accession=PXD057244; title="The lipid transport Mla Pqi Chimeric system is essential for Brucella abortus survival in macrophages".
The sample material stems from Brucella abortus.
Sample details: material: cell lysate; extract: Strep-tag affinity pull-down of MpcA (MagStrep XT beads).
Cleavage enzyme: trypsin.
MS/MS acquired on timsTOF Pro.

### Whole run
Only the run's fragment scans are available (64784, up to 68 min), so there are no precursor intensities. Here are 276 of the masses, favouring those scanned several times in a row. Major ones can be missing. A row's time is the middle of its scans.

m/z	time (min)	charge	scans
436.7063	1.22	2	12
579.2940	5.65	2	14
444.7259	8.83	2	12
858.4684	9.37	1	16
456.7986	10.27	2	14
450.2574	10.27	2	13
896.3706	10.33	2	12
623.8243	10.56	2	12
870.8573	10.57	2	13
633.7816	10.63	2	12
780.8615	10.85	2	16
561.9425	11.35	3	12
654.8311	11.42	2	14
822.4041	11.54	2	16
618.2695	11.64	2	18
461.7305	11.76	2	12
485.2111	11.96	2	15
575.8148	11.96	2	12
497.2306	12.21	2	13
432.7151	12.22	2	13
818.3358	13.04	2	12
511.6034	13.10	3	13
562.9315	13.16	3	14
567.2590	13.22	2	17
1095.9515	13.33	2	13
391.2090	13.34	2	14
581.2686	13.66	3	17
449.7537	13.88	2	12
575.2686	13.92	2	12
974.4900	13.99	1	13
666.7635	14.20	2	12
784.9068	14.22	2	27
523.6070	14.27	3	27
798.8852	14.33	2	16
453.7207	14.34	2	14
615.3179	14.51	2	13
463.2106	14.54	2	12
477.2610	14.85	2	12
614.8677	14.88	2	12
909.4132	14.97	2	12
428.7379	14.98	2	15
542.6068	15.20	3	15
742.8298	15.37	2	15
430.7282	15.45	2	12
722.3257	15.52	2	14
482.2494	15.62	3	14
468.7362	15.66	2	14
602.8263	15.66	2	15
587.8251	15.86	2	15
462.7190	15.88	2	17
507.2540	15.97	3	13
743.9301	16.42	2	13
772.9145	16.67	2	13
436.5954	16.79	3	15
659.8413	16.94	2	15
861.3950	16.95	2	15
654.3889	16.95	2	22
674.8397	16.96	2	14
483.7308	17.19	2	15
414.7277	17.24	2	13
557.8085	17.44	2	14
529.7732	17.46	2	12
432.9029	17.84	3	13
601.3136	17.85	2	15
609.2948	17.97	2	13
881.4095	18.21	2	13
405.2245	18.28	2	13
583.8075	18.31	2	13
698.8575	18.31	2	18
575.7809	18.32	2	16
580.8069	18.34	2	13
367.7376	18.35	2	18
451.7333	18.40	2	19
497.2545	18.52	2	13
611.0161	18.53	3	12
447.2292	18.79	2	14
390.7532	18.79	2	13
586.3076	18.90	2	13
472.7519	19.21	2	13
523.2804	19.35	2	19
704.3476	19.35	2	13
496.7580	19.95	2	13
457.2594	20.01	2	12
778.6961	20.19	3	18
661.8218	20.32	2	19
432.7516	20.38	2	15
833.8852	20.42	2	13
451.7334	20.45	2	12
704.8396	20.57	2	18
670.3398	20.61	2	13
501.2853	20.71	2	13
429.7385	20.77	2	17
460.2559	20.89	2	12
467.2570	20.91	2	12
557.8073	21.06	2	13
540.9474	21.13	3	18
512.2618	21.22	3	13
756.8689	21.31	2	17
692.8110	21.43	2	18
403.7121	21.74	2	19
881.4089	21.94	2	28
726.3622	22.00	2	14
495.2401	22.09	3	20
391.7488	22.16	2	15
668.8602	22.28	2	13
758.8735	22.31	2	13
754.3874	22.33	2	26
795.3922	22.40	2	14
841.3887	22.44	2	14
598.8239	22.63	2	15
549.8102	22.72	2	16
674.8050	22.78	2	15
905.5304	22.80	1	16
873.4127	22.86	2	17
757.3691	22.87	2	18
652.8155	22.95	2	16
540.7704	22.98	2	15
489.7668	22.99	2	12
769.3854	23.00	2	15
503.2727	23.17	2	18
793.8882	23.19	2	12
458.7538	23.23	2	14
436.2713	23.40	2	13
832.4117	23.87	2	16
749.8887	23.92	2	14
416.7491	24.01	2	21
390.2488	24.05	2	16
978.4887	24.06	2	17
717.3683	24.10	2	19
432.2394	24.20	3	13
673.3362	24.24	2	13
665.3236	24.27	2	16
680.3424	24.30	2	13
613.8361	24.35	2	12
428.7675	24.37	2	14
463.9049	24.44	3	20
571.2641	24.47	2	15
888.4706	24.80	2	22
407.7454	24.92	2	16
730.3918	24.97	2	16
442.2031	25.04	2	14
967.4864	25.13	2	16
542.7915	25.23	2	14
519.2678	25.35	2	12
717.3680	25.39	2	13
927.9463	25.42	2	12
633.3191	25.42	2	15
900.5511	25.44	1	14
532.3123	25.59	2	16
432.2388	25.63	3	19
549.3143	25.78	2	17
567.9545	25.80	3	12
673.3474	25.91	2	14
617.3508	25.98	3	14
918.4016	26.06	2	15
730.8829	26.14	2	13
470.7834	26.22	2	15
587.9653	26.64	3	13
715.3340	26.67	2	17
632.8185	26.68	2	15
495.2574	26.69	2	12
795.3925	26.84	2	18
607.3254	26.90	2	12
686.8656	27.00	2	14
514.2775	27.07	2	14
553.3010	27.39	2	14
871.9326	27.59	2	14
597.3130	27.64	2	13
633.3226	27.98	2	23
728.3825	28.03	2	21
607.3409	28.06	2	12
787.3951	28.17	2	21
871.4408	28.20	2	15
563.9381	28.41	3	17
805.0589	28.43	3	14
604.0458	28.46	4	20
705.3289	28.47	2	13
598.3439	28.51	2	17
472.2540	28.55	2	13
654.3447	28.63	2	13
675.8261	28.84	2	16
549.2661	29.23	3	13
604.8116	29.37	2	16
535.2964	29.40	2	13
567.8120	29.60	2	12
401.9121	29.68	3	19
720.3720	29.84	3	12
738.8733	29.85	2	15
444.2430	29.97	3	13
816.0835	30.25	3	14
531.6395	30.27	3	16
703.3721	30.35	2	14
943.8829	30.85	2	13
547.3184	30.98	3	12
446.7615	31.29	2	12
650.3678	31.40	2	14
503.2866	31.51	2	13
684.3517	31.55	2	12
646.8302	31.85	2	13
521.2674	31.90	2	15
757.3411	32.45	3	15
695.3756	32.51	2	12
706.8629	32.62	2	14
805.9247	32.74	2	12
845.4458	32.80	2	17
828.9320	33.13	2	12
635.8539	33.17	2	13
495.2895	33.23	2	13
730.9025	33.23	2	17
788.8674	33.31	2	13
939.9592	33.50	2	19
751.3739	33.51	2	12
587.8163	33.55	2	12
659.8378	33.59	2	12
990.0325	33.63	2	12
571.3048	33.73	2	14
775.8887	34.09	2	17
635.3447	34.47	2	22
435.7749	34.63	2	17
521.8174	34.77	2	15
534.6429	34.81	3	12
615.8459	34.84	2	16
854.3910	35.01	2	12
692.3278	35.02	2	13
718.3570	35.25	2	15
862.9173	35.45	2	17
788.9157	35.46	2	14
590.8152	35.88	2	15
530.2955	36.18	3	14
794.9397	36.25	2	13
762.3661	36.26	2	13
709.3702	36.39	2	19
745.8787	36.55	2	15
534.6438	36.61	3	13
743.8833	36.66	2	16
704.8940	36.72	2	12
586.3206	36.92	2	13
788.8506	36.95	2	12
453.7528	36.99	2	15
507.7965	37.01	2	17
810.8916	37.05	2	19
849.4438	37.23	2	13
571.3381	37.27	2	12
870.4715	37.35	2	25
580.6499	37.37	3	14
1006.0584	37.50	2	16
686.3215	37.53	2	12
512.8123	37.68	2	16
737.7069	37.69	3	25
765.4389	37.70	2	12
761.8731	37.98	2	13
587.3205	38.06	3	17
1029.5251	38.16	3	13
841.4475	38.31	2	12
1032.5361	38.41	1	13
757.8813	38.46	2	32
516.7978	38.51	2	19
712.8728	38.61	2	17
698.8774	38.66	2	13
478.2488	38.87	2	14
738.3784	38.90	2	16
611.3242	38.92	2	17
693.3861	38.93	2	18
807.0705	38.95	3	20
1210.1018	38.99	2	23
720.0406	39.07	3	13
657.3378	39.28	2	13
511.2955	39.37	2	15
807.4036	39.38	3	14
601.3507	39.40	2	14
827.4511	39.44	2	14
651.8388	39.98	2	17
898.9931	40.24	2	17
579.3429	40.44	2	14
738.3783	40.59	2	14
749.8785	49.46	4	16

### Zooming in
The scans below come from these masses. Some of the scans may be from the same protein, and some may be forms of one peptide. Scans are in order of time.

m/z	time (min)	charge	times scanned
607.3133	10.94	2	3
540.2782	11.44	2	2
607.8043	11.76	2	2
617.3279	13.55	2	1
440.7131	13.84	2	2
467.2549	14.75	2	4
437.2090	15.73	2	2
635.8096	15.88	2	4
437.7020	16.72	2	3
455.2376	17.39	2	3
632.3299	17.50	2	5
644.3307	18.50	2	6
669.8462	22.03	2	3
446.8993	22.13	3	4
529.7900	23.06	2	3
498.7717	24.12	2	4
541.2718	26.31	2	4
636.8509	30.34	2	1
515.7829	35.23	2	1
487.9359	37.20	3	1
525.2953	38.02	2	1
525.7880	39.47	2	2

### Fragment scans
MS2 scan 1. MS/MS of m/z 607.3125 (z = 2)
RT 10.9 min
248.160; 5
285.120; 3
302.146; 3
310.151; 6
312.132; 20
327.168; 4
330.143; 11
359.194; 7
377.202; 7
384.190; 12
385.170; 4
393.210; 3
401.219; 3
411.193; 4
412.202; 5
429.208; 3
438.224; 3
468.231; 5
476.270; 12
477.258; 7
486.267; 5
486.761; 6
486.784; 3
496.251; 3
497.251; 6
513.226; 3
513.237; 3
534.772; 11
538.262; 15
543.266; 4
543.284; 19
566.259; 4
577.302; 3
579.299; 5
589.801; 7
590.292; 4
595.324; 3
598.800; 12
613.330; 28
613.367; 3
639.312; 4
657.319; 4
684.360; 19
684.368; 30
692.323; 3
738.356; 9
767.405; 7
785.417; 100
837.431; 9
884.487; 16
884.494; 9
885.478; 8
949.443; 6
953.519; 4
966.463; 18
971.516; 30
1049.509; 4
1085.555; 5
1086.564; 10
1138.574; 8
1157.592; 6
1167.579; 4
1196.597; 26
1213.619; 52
Ion assignments: {"248.160": "y(2) +TK", "377.202": "y(3) +E", "476.270": "y(4) +V", "613.330": "y(5) +H", "684.368": "y(6) +A", "785.417": "y(7) +T", "393.210": "y(7)++", "884.487": "y(8) +V", "971.516": "y(9) +S", "486.267": "y(9)++", "1085.555": "y(10) +N", "543.284": "y(10)++", "330.143": "b(4)", "429.208": "b(5) +V", "738.356": "b(8) +TAH", "837.431": "b(9) +V", "966.463": "b(10) +E", "359.194": "y(3)-H2O", "595.324": "y(5)-H2O", "767.405": "y(7)-H2O", "953.519": "y(9)-H2O", "477.258": "y(9)-H2O++", "534.772": "y(10)-NH3++", "1138.574": "y(11)-H2O", "312.132": "b(4)-H2O", "411.193": "b(5)-H2O", "513.226": "b(6)-NH3", "949.443": "b(10)-NH3", "1049.509": "b(11)-H2O", "302.146": "a(4)", "598.800": "precursor-NH3++", "1213.619": "precursor", "310.151": "int TAH"}
Possible peptides:
  GANSVTAHVETK (confidence 99%)
Protein: Dihydrolipoyl dehydrogenase (lpdA-1, Q57D13)

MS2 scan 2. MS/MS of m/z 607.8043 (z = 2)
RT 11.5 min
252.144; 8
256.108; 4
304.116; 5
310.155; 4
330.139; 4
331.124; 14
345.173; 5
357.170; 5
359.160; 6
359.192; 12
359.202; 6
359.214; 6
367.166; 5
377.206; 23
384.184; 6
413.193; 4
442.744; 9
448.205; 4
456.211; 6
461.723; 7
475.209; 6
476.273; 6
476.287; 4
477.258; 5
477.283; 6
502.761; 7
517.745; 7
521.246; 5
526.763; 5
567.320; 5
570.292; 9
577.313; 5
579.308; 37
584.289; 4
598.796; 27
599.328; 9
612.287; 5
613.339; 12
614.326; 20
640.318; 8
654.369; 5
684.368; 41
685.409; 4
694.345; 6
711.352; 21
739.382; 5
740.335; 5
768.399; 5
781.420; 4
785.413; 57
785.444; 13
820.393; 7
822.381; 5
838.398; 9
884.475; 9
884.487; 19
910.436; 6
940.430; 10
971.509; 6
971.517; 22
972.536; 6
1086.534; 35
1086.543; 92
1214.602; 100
Against scan 1, this peptide measures about 0.98 Da heavier. Recurring here: that scan's y(3), y(4), y(5), y(6), y(7), y(8) and y(9). Shifted by that mass: scan 1's b(4) to 331.124, b(9) to 838.398, y(10) to 1086.543.
Ion assignments: {"377.206": "y(3) +ETK", "476.273": "y(4) +V", "613.339": "y(5) +H", "684.368": "y(6) +A", "785.413": "y(7) +T", "884.487": "y(8) +V", "442.744": "y(8)++", "971.517": "y(9) +S", "1086.543": "y(10) +N(+0.98)", "331.124": "b(4)", "838.398": "b(9)", "359.192": "y(3)-H2O", "768.399": "y(7)-NH3", "477.258": "y(9)-H2O++", "570.292": "y(11)-H2O++", "820.393": "b(9)-H2O", "598.796": "precursor-H2O++", "1214.602": "precursor"}
Possible peptides:
  GAN(+0.98)SVTAHVETK (confidence 99%)
Protein: Dihydrolipoyl dehydrogenase (lpdA-1, Q57D13)

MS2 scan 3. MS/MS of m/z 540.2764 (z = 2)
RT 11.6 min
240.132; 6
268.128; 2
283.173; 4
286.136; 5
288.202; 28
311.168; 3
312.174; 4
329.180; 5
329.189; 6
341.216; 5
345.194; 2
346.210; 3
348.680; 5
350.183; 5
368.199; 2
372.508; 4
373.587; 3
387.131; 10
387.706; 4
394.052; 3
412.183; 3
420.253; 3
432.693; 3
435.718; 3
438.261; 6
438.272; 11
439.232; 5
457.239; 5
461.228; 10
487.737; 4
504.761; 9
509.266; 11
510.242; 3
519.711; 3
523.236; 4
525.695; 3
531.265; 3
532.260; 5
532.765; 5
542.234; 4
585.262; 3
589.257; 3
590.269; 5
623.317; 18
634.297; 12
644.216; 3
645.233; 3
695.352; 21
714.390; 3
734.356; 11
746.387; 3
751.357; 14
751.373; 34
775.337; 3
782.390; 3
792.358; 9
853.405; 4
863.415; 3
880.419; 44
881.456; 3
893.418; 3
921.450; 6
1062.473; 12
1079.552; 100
Ion assignments: {"288.202": "y(2) +IR", "623.317": "y(5) +GYD", "751.373": "y(6) +Q", "880.419": "y(7) +E", "504.761": "y(8)++ +K", "329.180": "b(3) +AKE", "457.239": "b(4) +Q", "792.358": "b(7) +GYD", "734.356": "y(6)-NH3", "311.168": "b(3)-H2O", "439.232": "b(4)-H2O", "775.337": "b(7)-NH3", "531.265": "precursor-H2O++", "1079.552": "precursor"}
Possible peptides:
  AKEQGYDIR (confidence 99%)
Protein: Dihydrolipoyl dehydrogenase (lpdA-1, Q57D13)

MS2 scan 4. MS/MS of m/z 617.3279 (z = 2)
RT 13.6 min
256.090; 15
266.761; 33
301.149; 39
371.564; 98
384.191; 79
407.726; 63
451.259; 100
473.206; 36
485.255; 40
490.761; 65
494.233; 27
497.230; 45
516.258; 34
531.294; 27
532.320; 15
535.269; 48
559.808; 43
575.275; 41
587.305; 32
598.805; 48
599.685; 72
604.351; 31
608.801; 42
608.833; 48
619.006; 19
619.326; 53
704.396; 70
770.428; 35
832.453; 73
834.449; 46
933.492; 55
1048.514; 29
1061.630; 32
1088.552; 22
Ion assignments: {"704.396": "y(6)", "832.453": "y(7) +Q", "933.492": "y(8) +T", "531.294": "y(9)++ +K", "559.808": "y(10)++ +G", "301.149": "b(3) +DGK", "407.726": "y(7)-H2O++", "384.191": "b(4)-H2O", "608.801": "precursor-NH3++"}
Possible peptides:
  DGKTQTLTVDR (confidence 90%)
Protein: Dihydrolipoyl dehydrogenase (lpdA-1, Q57D13)

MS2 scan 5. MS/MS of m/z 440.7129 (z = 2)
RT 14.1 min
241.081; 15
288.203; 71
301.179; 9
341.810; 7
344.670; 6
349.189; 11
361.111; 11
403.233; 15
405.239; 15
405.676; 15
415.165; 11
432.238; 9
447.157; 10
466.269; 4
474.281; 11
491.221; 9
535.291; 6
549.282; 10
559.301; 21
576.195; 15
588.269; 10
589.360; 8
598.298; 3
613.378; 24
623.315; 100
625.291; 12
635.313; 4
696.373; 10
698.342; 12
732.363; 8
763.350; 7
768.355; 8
Ion assignments: {"288.203": "y(2) +IR", "403.233": "y(3) +D", "623.315": "y(5) +GY", "241.081": "b(2)-NH3", "576.195": "b(5)-NH3"}
Possible peptides:
  EQGYDIR (confidence 85%)
Protein: Dihydrolipoyl dehydrogenase (lpdA-1, Q57D13)

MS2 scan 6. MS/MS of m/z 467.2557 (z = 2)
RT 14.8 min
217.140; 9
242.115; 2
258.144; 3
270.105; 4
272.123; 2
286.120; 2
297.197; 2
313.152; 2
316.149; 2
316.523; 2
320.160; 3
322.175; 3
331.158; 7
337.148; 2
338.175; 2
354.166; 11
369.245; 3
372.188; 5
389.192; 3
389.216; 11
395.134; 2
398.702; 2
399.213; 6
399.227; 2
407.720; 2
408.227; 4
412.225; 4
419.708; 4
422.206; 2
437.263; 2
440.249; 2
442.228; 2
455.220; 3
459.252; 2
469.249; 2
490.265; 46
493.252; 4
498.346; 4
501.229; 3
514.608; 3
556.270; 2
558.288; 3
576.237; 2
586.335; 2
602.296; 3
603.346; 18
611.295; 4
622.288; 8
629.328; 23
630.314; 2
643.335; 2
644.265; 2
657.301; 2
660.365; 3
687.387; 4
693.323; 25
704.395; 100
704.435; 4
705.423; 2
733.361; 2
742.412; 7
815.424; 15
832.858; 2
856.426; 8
Ion assignments: {"389.216": "y(3) +VDR", "490.265": "y(4) +T", "603.346": "y(5) +L", "704.395": "y(6) +T", "331.158": "b(3) +TQT", "372.188": "y(3)-NH3", "815.424": "y(7)-NH3", "407.720": "y(7)-H2O++", "313.152": "b(3)-H2O", "316.149": "int TVD"}
Possible peptides:
  TQTLTVDR (confidence 99%)
Protein: Dihydrolipoyl dehydrogenase (lpdA-1, Q57D13)

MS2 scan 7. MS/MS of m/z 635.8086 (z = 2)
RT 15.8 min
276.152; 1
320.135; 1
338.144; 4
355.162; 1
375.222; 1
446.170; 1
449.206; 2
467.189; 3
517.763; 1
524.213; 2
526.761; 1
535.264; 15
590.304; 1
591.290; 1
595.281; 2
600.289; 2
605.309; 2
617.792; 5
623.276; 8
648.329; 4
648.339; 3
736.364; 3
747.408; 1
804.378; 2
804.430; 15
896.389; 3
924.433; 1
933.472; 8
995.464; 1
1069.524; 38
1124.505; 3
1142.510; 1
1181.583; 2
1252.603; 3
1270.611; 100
Ion assignments: {"276.152": "y(2) +EK", "375.222": "y(3) +V", "648.339": "y(5) +IC(+57.02)", "747.408": "y(6) +V", "804.430": "y(7) +G", "933.472": "y(8) +E", "600.289": "y(10)++ +EH", "338.144": "b(3) +AEH", "467.189": "b(4) +E", "524.213": "b(5) +G", "623.276": "b(6) +V", "736.364": "b(7) +I", "896.389": "b(8) +C(+57.02)", "995.464": "b(9) +V", "1124.505": "b(10) +E", "526.761": "y(9)-H2O++", "591.290": "y(10)-H2O++", "320.135": "b(3)-H2O", "595.281": "a(6)", "1270.611": "precursor"}
Possible peptides:
  AEHEGVIC(+57.02)VEK (confidence 99%)
Protein: Dihydrolipoyl dehydrogenase (lpdA-1, Q57D13)

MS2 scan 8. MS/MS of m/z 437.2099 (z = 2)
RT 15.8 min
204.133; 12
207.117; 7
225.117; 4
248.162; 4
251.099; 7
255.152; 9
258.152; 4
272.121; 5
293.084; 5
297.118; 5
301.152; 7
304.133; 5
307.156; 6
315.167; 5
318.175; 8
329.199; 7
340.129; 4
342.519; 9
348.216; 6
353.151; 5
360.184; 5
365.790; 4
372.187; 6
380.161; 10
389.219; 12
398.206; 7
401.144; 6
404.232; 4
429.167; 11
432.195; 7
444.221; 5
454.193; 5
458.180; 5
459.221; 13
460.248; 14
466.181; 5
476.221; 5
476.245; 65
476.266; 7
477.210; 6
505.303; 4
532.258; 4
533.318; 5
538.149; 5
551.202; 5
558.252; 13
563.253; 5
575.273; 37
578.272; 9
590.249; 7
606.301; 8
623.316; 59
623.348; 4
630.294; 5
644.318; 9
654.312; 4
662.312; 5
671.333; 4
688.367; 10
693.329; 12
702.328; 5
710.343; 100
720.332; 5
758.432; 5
Ion assignments: {"204.133": "y(2) +GK", "318.175": "y(3) +N", "389.219": "y(4) +A", "476.245": "y(5) +S", "623.316": "y(6) +F", "710.343": "y(7) +S", "251.099": "b(2) +YS", "301.152": "y(3)-NH3", "372.187": "y(4)-NH3", "459.221": "y(5)-NH3", "693.329": "y(7)-NH3", "380.161": "b(3)-H2O"}
Possible peptides:
  YSFSANGK (confidence 99%)
Protein: Dihydrolipoyl dehydrogenase (lpdA-1, Q57D13)

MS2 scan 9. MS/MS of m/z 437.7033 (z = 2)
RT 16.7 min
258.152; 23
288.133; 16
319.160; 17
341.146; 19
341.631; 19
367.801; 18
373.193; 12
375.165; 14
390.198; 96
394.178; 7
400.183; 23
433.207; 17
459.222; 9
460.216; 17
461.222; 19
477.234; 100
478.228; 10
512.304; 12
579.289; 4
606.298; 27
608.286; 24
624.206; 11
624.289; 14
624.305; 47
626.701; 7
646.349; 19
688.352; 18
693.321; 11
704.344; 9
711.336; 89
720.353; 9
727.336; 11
Compared with scan 8, this peptide measures about 0.99 Da heavier. Shifted by that mass: scan 8's y(3) to 319.160, y(4) to 390.198, y(5) to 477.234, y(6) to 624.305, y(7) to 711.336.
Ion assignments: {"319.160": "y(3) +N(+0.98)GK", "390.198": "y(4) +A", "477.234": "y(5) +S", "624.305": "y(6) +F", "711.336": "y(7) +S", "459.222": "y(5)-H2O", "606.298": "y(6)-H2O", "693.321": "y(7)-H2O"}
Possible peptides:
  YSFSAN(+0.98)GK (confidence 90%)
Protein: Dihydrolipoyl dehydrogenase (lpdA-1, Q57D13)

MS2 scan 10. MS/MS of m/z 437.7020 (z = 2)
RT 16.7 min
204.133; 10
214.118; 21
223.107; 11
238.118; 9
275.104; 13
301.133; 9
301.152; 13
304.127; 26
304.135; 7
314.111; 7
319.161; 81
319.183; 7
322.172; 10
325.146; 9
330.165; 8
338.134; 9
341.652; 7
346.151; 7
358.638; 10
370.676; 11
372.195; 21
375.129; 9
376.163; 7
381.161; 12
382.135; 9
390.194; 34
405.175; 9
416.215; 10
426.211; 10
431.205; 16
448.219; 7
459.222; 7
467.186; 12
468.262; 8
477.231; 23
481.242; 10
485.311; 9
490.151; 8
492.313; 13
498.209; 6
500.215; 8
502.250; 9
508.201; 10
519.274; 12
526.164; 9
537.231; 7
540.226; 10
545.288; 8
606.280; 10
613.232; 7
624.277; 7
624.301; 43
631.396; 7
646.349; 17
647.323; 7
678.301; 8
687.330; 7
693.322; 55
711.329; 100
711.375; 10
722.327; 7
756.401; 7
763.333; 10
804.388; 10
Same precursor as scan 9 and at about the same time. Recurring here: that scan's y(3), y(4), y(5), y(6) and y(7).
Ion assignments: {"204.133": "y(2) +GK", "319.161": "y(3) +N(+0.98)", "390.194": "y(4) +A", "477.231": "y(5) +S", "624.301": "y(6) +F", "711.329": "y(7) +S", "301.152": "y(3)-H2O", "459.222": "y(5)-H2O", "606.280": "y(6)-H2O", "304.135": "y(6)-NH3++", "693.322": "y(7)-H2O", "467.186": "b(4)-H2O", "223.107": "a(2)"}
Possible peptides:
  YSFSAN(+0.98)GK (confidence 95%)
Protein: Dihydrolipoyl dehydrogenase (lpdA-1, Q57D13)

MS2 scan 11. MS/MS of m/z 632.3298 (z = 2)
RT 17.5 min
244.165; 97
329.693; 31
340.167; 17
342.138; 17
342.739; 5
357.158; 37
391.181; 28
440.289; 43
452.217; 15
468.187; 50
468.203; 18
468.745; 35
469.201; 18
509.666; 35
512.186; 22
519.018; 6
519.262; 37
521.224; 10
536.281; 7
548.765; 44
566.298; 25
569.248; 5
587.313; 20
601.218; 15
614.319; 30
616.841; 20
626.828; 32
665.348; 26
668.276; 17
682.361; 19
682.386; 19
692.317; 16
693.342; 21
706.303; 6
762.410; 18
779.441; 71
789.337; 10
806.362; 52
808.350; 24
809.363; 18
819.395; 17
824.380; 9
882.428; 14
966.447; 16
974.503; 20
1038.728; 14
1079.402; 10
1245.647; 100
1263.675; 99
Ion assignments: {"244.165": "y(2) +PK", "440.289": "y(4) +PV", "682.386": "y(6) +QN", "779.441": "y(7) +P", "357.158": "b(3) +QPM", "824.380": "b(7)", "762.410": "y(7)-NH3", "468.187": "b(4)-NH3", "692.317": "b(6)-H2O", "806.362": "b(7)-H2O", "536.281": "int PQNPV"}
Possible peptides:
  QPMQPQNPVPK (confidence 99%)
Protein: Dihydrolipoyl dehydrogenase (lpdA-1, Q57D13)

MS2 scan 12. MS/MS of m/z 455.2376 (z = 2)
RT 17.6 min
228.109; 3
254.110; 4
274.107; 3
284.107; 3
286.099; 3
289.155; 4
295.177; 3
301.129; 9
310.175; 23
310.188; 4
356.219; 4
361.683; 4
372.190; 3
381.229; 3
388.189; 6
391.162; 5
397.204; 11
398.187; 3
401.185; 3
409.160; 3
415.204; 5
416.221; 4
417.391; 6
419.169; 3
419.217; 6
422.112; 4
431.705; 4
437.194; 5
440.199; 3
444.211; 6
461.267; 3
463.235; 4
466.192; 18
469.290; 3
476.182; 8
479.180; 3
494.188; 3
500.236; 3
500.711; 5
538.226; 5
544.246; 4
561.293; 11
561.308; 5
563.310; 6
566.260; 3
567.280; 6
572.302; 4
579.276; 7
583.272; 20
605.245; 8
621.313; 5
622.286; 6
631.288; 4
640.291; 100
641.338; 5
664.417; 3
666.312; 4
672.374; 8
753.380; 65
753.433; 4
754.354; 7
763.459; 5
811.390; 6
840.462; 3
Ion assignments: {"310.175": "y(2) +YK", "397.204": "y(3) +S", "583.272": "y(5) +EG", "640.291": "y(6) +G", "753.380": "y(7) +L", "622.286": "y(6)-H2O"}
Possible peptides:
  GVLGEGSYK (confidence 99%)
Protein: Dihydrolipoyl dehydrogenase (lpdA-1, Q57D13)

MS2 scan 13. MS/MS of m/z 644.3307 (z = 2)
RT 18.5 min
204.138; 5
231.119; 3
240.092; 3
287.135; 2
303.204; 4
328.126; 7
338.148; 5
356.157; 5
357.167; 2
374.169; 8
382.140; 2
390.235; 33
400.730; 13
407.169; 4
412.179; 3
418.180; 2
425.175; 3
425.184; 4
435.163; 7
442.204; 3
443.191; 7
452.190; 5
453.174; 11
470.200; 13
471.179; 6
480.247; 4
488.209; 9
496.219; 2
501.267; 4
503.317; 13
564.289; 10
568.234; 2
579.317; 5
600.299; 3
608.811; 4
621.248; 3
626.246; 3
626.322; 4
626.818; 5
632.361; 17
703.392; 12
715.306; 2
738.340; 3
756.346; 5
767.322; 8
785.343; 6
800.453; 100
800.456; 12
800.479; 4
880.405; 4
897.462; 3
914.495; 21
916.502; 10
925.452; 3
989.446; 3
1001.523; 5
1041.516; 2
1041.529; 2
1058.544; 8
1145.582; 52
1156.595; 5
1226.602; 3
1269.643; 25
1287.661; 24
Ion assignments: {"204.138": "y(2) +GK", "303.204": "y(3) +V", "390.235": "y(4) +S", "503.317": "y(5) +I", "632.361": "y(6) +E", "703.392": "y(7) +A", "800.453": "y(8) +P", "400.730": "y(8)++", "914.495": "y(9) +N", "1001.523": "y(10) +S", "501.267": "y(10)++", "1058.544": "y(11) +G", "1145.582": "y(12) +S", "608.811": "y(13)++ +A", "287.135": "b(4)", "374.169": "b(5) +S", "488.209": "b(6) +N", "785.343": "b(9) +PAE", "897.462": "y(9)-NH3", "1041.516": "y(11)-NH3", "564.289": "y(12)-H2O++", "600.299": "y(13)-NH3++", "356.157": "b(5)-H2O", "470.200": "b(6)-H2O", "471.179": "b(6)-NH3", "568.234": "b(7)-NH3", "1287.661": "precursor"}
Possible peptides:
  AASGSNPAEISVGK (confidence 99%)
Protein: Dihydrolipoyl dehydrogenase (lpdA-1, Q57D13)

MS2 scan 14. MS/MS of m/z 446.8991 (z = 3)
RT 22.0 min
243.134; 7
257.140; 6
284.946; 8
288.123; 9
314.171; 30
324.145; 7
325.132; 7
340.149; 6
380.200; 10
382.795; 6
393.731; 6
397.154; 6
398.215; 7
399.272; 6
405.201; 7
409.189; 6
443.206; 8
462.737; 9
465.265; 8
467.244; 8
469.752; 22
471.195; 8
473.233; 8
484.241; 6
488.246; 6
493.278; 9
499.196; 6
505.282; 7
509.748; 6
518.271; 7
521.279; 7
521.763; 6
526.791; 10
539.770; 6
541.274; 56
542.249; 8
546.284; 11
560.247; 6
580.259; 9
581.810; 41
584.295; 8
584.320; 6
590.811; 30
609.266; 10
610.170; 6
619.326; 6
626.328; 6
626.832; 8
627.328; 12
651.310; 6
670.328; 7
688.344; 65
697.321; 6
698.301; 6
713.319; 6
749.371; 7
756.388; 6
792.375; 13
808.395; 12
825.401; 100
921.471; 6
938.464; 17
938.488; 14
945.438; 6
Ion assignments: {"541.274": "y(5)", "688.344": "y(6) +F", "825.401": "y(7) +H", "938.488": "y(8) +L", "469.752": "y(8)++", "590.811": "y(10)++ +EI", "626.328": "y(11)++ +A", "288.123": "b(3) +SAE", "670.328": "y(6)-H2O", "921.471": "y(8)-NH3", "581.810": "y(10)-H2O++", "243.134": "int EI", "314.171": "int AEI", "493.278": "int EILH", "626.832": "y(11)++ M+1", "627.328": "y(11)++ M+2"}
Possible peptides:
  SAEILHFGEHAK (confidence 99%)
Protein: Dihydrolipoyl dehydrogenase (lpdA-1, Q57D13)

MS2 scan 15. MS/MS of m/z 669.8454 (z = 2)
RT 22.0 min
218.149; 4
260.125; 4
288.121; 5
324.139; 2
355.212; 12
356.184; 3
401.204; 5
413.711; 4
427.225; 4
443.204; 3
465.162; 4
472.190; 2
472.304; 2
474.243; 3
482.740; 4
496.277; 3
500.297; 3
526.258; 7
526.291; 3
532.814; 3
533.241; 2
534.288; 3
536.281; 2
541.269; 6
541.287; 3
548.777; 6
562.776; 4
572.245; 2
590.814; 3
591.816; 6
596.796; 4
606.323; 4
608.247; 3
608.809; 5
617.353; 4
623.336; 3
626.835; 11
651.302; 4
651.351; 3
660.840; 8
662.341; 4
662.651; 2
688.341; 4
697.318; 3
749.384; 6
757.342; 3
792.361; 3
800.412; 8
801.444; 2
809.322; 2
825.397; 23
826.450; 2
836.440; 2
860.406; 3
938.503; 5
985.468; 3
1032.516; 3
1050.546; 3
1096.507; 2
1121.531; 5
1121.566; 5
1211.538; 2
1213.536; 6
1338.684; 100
Same neutral mass as scan 14, at another charge and at about the same time. Recurring here: scan 14's b(3), y(5), y(6), y(7), y(8) and y(10)++.
Ion assignments: {"218.149": "y(2) +AK", "355.212": "y(3) +H", "541.269": "y(5) +GE", "688.341": "y(6) +F", "825.397": "y(7) +H", "938.503": "y(8) +L", "526.291": "y(9)++ +I", "590.814": "y(10)++ +E", "288.121": "b(3) +SAE", "401.204": "b(4) +I", "651.351": "b(6) +LH", "1121.531": "b(10)", "596.796": "b(11)++ +A", "496.277": "b(5)-H2O", "260.125": "a(3)", "660.840": "precursor-H2O++", "1338.684": "precursor"}
Possible peptides:
  SAEILHFGEHAK (confidence 99%)
Protein: Dihydrolipoyl dehydrogenase (lpdA-1, Q57D13)

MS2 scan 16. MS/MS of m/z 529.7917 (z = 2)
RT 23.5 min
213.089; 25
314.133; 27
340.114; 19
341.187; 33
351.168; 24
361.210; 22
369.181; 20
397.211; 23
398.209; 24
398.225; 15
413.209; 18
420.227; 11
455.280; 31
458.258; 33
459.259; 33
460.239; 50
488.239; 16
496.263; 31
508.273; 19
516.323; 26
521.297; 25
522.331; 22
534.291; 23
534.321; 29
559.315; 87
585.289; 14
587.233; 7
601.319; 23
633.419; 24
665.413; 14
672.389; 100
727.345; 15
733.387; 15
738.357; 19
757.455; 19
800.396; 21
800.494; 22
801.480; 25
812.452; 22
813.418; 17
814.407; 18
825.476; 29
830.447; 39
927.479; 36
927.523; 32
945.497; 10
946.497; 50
Ion assignments: {"361.210": "y(3) +DVK", "458.258": "y(4) +P", "559.315": "y(5) +T", "672.389": "y(6) +I", "830.447": "y(8) +GT", "945.497": "y(9) +D", "601.319": "b(6)", "812.452": "y(8)-H2O", "927.479": "y(9)-H2O", "369.181": "b(4)-H2O", "314.133": "int TPD"}
Possible peptides:
  LDGTITPDVK (confidence 99%)
Protein: Dihydrolipoyl dehydrogenase (lpdA-1, Q57D13)

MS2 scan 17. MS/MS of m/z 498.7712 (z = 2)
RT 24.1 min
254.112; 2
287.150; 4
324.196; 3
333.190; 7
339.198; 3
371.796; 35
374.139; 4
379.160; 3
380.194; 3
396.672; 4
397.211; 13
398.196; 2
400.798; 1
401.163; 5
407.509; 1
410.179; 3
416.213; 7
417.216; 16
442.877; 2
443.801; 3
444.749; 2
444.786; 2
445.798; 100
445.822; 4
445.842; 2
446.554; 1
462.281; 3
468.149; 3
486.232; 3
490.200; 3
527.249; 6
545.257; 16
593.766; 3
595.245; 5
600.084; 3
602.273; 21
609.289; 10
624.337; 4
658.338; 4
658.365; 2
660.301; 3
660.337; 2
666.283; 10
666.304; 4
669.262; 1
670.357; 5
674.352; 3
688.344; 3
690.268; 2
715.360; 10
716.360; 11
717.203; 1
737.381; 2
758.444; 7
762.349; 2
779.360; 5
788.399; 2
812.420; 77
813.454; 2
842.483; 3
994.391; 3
Ion assignments: {"416.213": "y(4)", "545.257": "y(5) +E", "658.338": "y(6) +I", "715.360": "y(7) +G", "812.420": "y(8) +P", "339.198": "b(4)", "398.196": "y(4)-H2O", "527.249": "y(5)-H2O", "397.211": "int PGIE", "609.289": "int PGIEPD"}
Possible peptides:
  ALPGIEPDGK (confidence 99%)
Protein: Dihydrolipoyl dehydrogenase (lpdA-1, Q57D13)

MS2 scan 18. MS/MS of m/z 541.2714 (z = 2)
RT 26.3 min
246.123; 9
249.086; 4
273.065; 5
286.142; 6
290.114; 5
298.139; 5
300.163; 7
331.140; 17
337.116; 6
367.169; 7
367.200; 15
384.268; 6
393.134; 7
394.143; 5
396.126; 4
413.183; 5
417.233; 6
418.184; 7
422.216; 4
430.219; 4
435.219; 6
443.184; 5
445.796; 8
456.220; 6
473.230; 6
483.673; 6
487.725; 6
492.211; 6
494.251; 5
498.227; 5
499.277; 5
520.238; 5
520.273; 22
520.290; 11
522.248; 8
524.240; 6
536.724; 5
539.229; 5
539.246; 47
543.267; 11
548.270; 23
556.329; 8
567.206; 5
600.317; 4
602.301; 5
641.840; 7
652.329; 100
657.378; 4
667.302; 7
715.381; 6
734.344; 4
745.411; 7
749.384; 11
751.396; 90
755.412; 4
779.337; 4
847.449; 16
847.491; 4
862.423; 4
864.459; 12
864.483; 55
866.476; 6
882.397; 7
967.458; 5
Ion assignments: {"367.200": "y(3) +YGK", "539.246": "y(5) +DG", "652.329": "y(6) +I", "751.396": "y(7) +V", "864.483": "y(8) +I", "331.140": "b(3) +GC(+57.02)I", "430.219": "b(4) +V", "847.449": "y(8)-NH3", "286.142": "int IDG"}
Possible peptides:
  GC(+57.02)IVIDGYGK (confidence 99%)
Protein: Dihydrolipoyl dehydrogenase (lpdA-1, Q57D13)

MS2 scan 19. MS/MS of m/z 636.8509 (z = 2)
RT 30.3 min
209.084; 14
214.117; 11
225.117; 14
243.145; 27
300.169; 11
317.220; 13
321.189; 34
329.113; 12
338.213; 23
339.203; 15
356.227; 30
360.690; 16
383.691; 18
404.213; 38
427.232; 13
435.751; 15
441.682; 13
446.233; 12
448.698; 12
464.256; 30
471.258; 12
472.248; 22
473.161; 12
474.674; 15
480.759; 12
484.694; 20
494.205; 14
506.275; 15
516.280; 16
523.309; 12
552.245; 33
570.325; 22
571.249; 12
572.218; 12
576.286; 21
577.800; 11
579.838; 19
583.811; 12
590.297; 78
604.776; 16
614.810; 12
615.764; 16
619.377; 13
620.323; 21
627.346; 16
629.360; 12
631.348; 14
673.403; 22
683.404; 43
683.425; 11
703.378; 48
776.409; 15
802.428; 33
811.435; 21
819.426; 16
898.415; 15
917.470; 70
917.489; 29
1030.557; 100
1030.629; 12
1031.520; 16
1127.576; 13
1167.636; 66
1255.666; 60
Ion assignments: {"404.213": "y(4)", "590.297": "y(5) +W", "703.378": "y(6) +I", "917.470": "y(8) +DV", "1030.557": "y(9) +I", "579.838": "y(10)++ +K", "243.145": "b(2) +NK", "356.227": "b(3) +I", "471.258": "b(4) +D", "570.325": "b(5) +V", "683.404": "b(6) +I", "338.213": "b(3)-H2O", "339.203": "b(3)-NH3"}
Possible peptides:
  NKIDVIWGEAK (confidence 99%)
Protein: Dihydrolipoyl dehydrogenase (lpdA-1, Q57D13)

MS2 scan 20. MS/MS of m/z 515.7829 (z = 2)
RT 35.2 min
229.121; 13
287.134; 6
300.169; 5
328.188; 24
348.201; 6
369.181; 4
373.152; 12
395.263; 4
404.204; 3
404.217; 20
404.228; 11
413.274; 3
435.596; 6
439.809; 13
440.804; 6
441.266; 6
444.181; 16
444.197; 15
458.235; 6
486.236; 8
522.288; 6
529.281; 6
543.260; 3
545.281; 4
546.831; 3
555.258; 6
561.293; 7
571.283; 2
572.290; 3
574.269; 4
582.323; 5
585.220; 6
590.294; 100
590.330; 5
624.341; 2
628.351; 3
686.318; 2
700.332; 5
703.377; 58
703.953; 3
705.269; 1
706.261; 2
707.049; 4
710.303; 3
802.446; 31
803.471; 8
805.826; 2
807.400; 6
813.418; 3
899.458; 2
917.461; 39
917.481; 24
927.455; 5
Against scan 19, the neutral mass is about 242.14 Da lighter. Shared peaks include that scan's y(4), y(5), y(6) and y(8). Shifted by that mass: that scan's b(4) to 229.121 (b(2) here), b(5) to 328.188 (b(3) here), b(6) to 441.266 (b(4) here).
Ion assignments: {"404.217": "y(4)", "590.294": "y(5) +W", "703.377": "y(6) +I", "802.446": "y(7) +V", "917.481": "y(8) +D", "229.121": "b(2) +ID", "328.188": "b(3) +V", "441.266": "b(4) +I", "813.418": "b(7) +WGE", "572.290": "y(5)-H2O", "287.134": "y(5)-NH3++", "899.458": "y(8)-H2O", "300.169": "int IW", "373.152": "int WGE", "486.236": "int IWGE"}
Possible peptides:
  IDVIWGEAK (confidence 99%)
Protein: Dihydrolipoyl dehydrogenase (lpdA-1, Q57D13)

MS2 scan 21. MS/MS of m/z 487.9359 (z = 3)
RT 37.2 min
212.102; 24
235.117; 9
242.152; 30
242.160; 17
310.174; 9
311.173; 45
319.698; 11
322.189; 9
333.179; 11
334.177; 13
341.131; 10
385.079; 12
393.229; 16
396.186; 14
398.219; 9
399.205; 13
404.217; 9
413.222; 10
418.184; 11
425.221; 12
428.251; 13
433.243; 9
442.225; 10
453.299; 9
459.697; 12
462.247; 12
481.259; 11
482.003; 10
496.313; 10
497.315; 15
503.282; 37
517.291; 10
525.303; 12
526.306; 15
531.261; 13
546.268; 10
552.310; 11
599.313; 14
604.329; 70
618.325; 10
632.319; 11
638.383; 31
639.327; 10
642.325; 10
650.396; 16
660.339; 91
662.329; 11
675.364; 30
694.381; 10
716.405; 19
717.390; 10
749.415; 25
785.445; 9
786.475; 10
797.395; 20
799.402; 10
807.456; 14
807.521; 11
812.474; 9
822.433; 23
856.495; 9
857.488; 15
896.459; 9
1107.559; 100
Ion assignments: {"660.339": "y(6)", "797.395": "y(7) +H", "399.205": "y(7)++", "896.459": "y(8) +V", "1107.559": "y(10) +PN", "639.327": "y(12)++ +GL", "242.152": "b(3) +IAG", "546.268": "y(5)-NH3", "642.325": "y(6)-H2O", "785.445": "b(8)-NH3", "311.173": "int PNV"}
Possible peptides:
  IAGLPNVHPLDMGK (confidence 90%)
Protein: Dihydrolipoyl dehydrogenase (lpdA-1, Q57D13)
Likely co-fragmented peptide: GEKLPIFATVAEGK (3+, m/z 487.28): y(3) 333.179, b(4) 428.251, y(5) 503.282, b(5) 525.303, y(6) 604.329, b(6) 638.383, y(7) 675.364, y(8) 822.433, b(8) 856.495

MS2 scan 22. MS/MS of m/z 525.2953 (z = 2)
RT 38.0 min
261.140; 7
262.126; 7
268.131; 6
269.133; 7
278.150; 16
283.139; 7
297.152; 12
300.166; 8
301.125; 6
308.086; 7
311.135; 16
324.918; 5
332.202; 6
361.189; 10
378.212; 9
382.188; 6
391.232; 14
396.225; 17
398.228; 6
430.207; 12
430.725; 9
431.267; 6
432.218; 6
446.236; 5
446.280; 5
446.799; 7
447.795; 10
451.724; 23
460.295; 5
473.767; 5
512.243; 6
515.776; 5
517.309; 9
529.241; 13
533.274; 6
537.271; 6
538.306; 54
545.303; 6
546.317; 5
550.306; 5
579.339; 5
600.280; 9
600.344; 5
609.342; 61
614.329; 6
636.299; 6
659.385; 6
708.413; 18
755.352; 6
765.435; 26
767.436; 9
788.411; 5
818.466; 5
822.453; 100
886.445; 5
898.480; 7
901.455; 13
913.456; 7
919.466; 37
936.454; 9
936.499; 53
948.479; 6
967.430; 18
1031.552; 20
Ion assignments: {"278.150": "y(2) +MK", "391.232": "y(3) +L", "538.306": "y(4) +F", "609.342": "y(5) +A", "708.413": "y(6) +V", "765.435": "y(7) +G", "822.453": "y(8) +G", "936.499": "y(9) +N", "919.466": "y(9)-NH3", "268.131": "b(3)-NH3", "886.445": "b(9)-NH3", "431.267": "int VAFL"}
Possible peptides:
  LNGGVAFLMK (confidence 99%)
Protein: Dihydrolipoyl dehydrogenase (lpdA-1, Q57D13)

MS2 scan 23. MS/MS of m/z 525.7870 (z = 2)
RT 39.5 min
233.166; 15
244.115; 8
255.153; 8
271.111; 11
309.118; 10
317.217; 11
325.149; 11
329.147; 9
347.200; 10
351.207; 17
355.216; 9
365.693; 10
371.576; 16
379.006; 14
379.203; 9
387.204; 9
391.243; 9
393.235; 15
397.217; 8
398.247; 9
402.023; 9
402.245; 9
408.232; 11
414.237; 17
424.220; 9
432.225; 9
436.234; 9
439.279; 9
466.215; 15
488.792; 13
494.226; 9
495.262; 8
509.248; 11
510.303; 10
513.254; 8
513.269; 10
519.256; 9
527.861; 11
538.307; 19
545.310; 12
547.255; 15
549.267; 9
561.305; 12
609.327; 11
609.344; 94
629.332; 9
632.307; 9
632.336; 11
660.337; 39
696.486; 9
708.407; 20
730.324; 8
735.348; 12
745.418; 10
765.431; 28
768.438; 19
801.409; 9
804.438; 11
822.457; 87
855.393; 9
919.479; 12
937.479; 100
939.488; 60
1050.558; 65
Compared with scan 22, the neutral mass is about 0.98 Da heavier. Shared peaks include that scan's y(4), y(5), y(6), y(7) and y(8). Moved by the same mass: that scan's y(9) to 937.479.
Ion assignments: {"391.243": "y(3) +LMK", "538.307": "y(4) +F", "609.344": "y(5) +A", "708.407": "y(6) +V", "765.431": "y(7) +G", "822.457": "y(8) +G", "937.479": "y(9) +N(+0.98)", "513.269": "b(6)", "660.337": "b(7) +F", "325.149": "b(4)-H2O", "424.220": "b(5)-H2O", "495.262": "b(6)-H2O", "329.147": "int N(+0.98)GGV"}
Possible peptides:
  LN(+0.98)GGVAFLMK (confidence 99%)
Protein: Dihydrolipoyl dehydrogenase (lpdA-1, Q57D13)

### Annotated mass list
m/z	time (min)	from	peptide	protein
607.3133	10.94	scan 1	GANSVTAHVETK	lpdA-1
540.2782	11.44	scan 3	AKEQGYDIR	lpdA-1
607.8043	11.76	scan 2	GAN(+0.98)SVTAHVETK	lpdA-1
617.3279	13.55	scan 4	DGKTQTLTVDR	lpdA-1
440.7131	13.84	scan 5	EQGYDIR	lpdA-1
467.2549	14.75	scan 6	TQTLTVDR	lpdA-1
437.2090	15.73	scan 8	YSFSANGK	lpdA-1
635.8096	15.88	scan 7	AEHEGVIC(+57.02)VEK	lpdA-1
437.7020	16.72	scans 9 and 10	YSFSAN(+0.98)GK	lpdA-1
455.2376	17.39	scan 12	GVLGEGSYK	lpdA-1
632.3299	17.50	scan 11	QPMQPQNPVPK	lpdA-1
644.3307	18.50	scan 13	AASGSNPAEISVGK	lpdA-1
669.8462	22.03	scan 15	SAEILHFGEHAK	lpdA-1
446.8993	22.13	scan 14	SAEILHFGEHAK	lpdA-1
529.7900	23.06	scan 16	LDGTITPDVK	lpdA-1
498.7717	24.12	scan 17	ALPGIEPDGK	lpdA-1
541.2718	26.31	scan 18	GC(+57.02)IVIDGYGK	lpdA-1
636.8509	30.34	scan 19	NKIDVIWGEAK	lpdA-1
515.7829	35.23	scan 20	IDVIWGEAK	lpdA-1
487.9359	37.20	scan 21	IAGLPNVHPLDMGK	lpdA-1
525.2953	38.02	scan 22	LNGGVAFLMK	lpdA-1
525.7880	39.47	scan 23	LN(+0.98)GGVAFLMK	lpdA-1

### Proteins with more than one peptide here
- Scans 1, 2, 3, 4, 5, 6, 7, 8, 9, 10, 11, 12, 13, 14, 15, 16, 17, 18, 19, 20, 21, 22 and 23: 18 peptides of Dihydrolipoyl dehydrogenase (lpdA-1, Q57D13). These scans cover residues 56-67, 73-82, 95-104, 106-116, 120-133, 137-156, 170-179, 264-286, 312-321, 343-367, 388-396 and 400-407 of its 487 residues.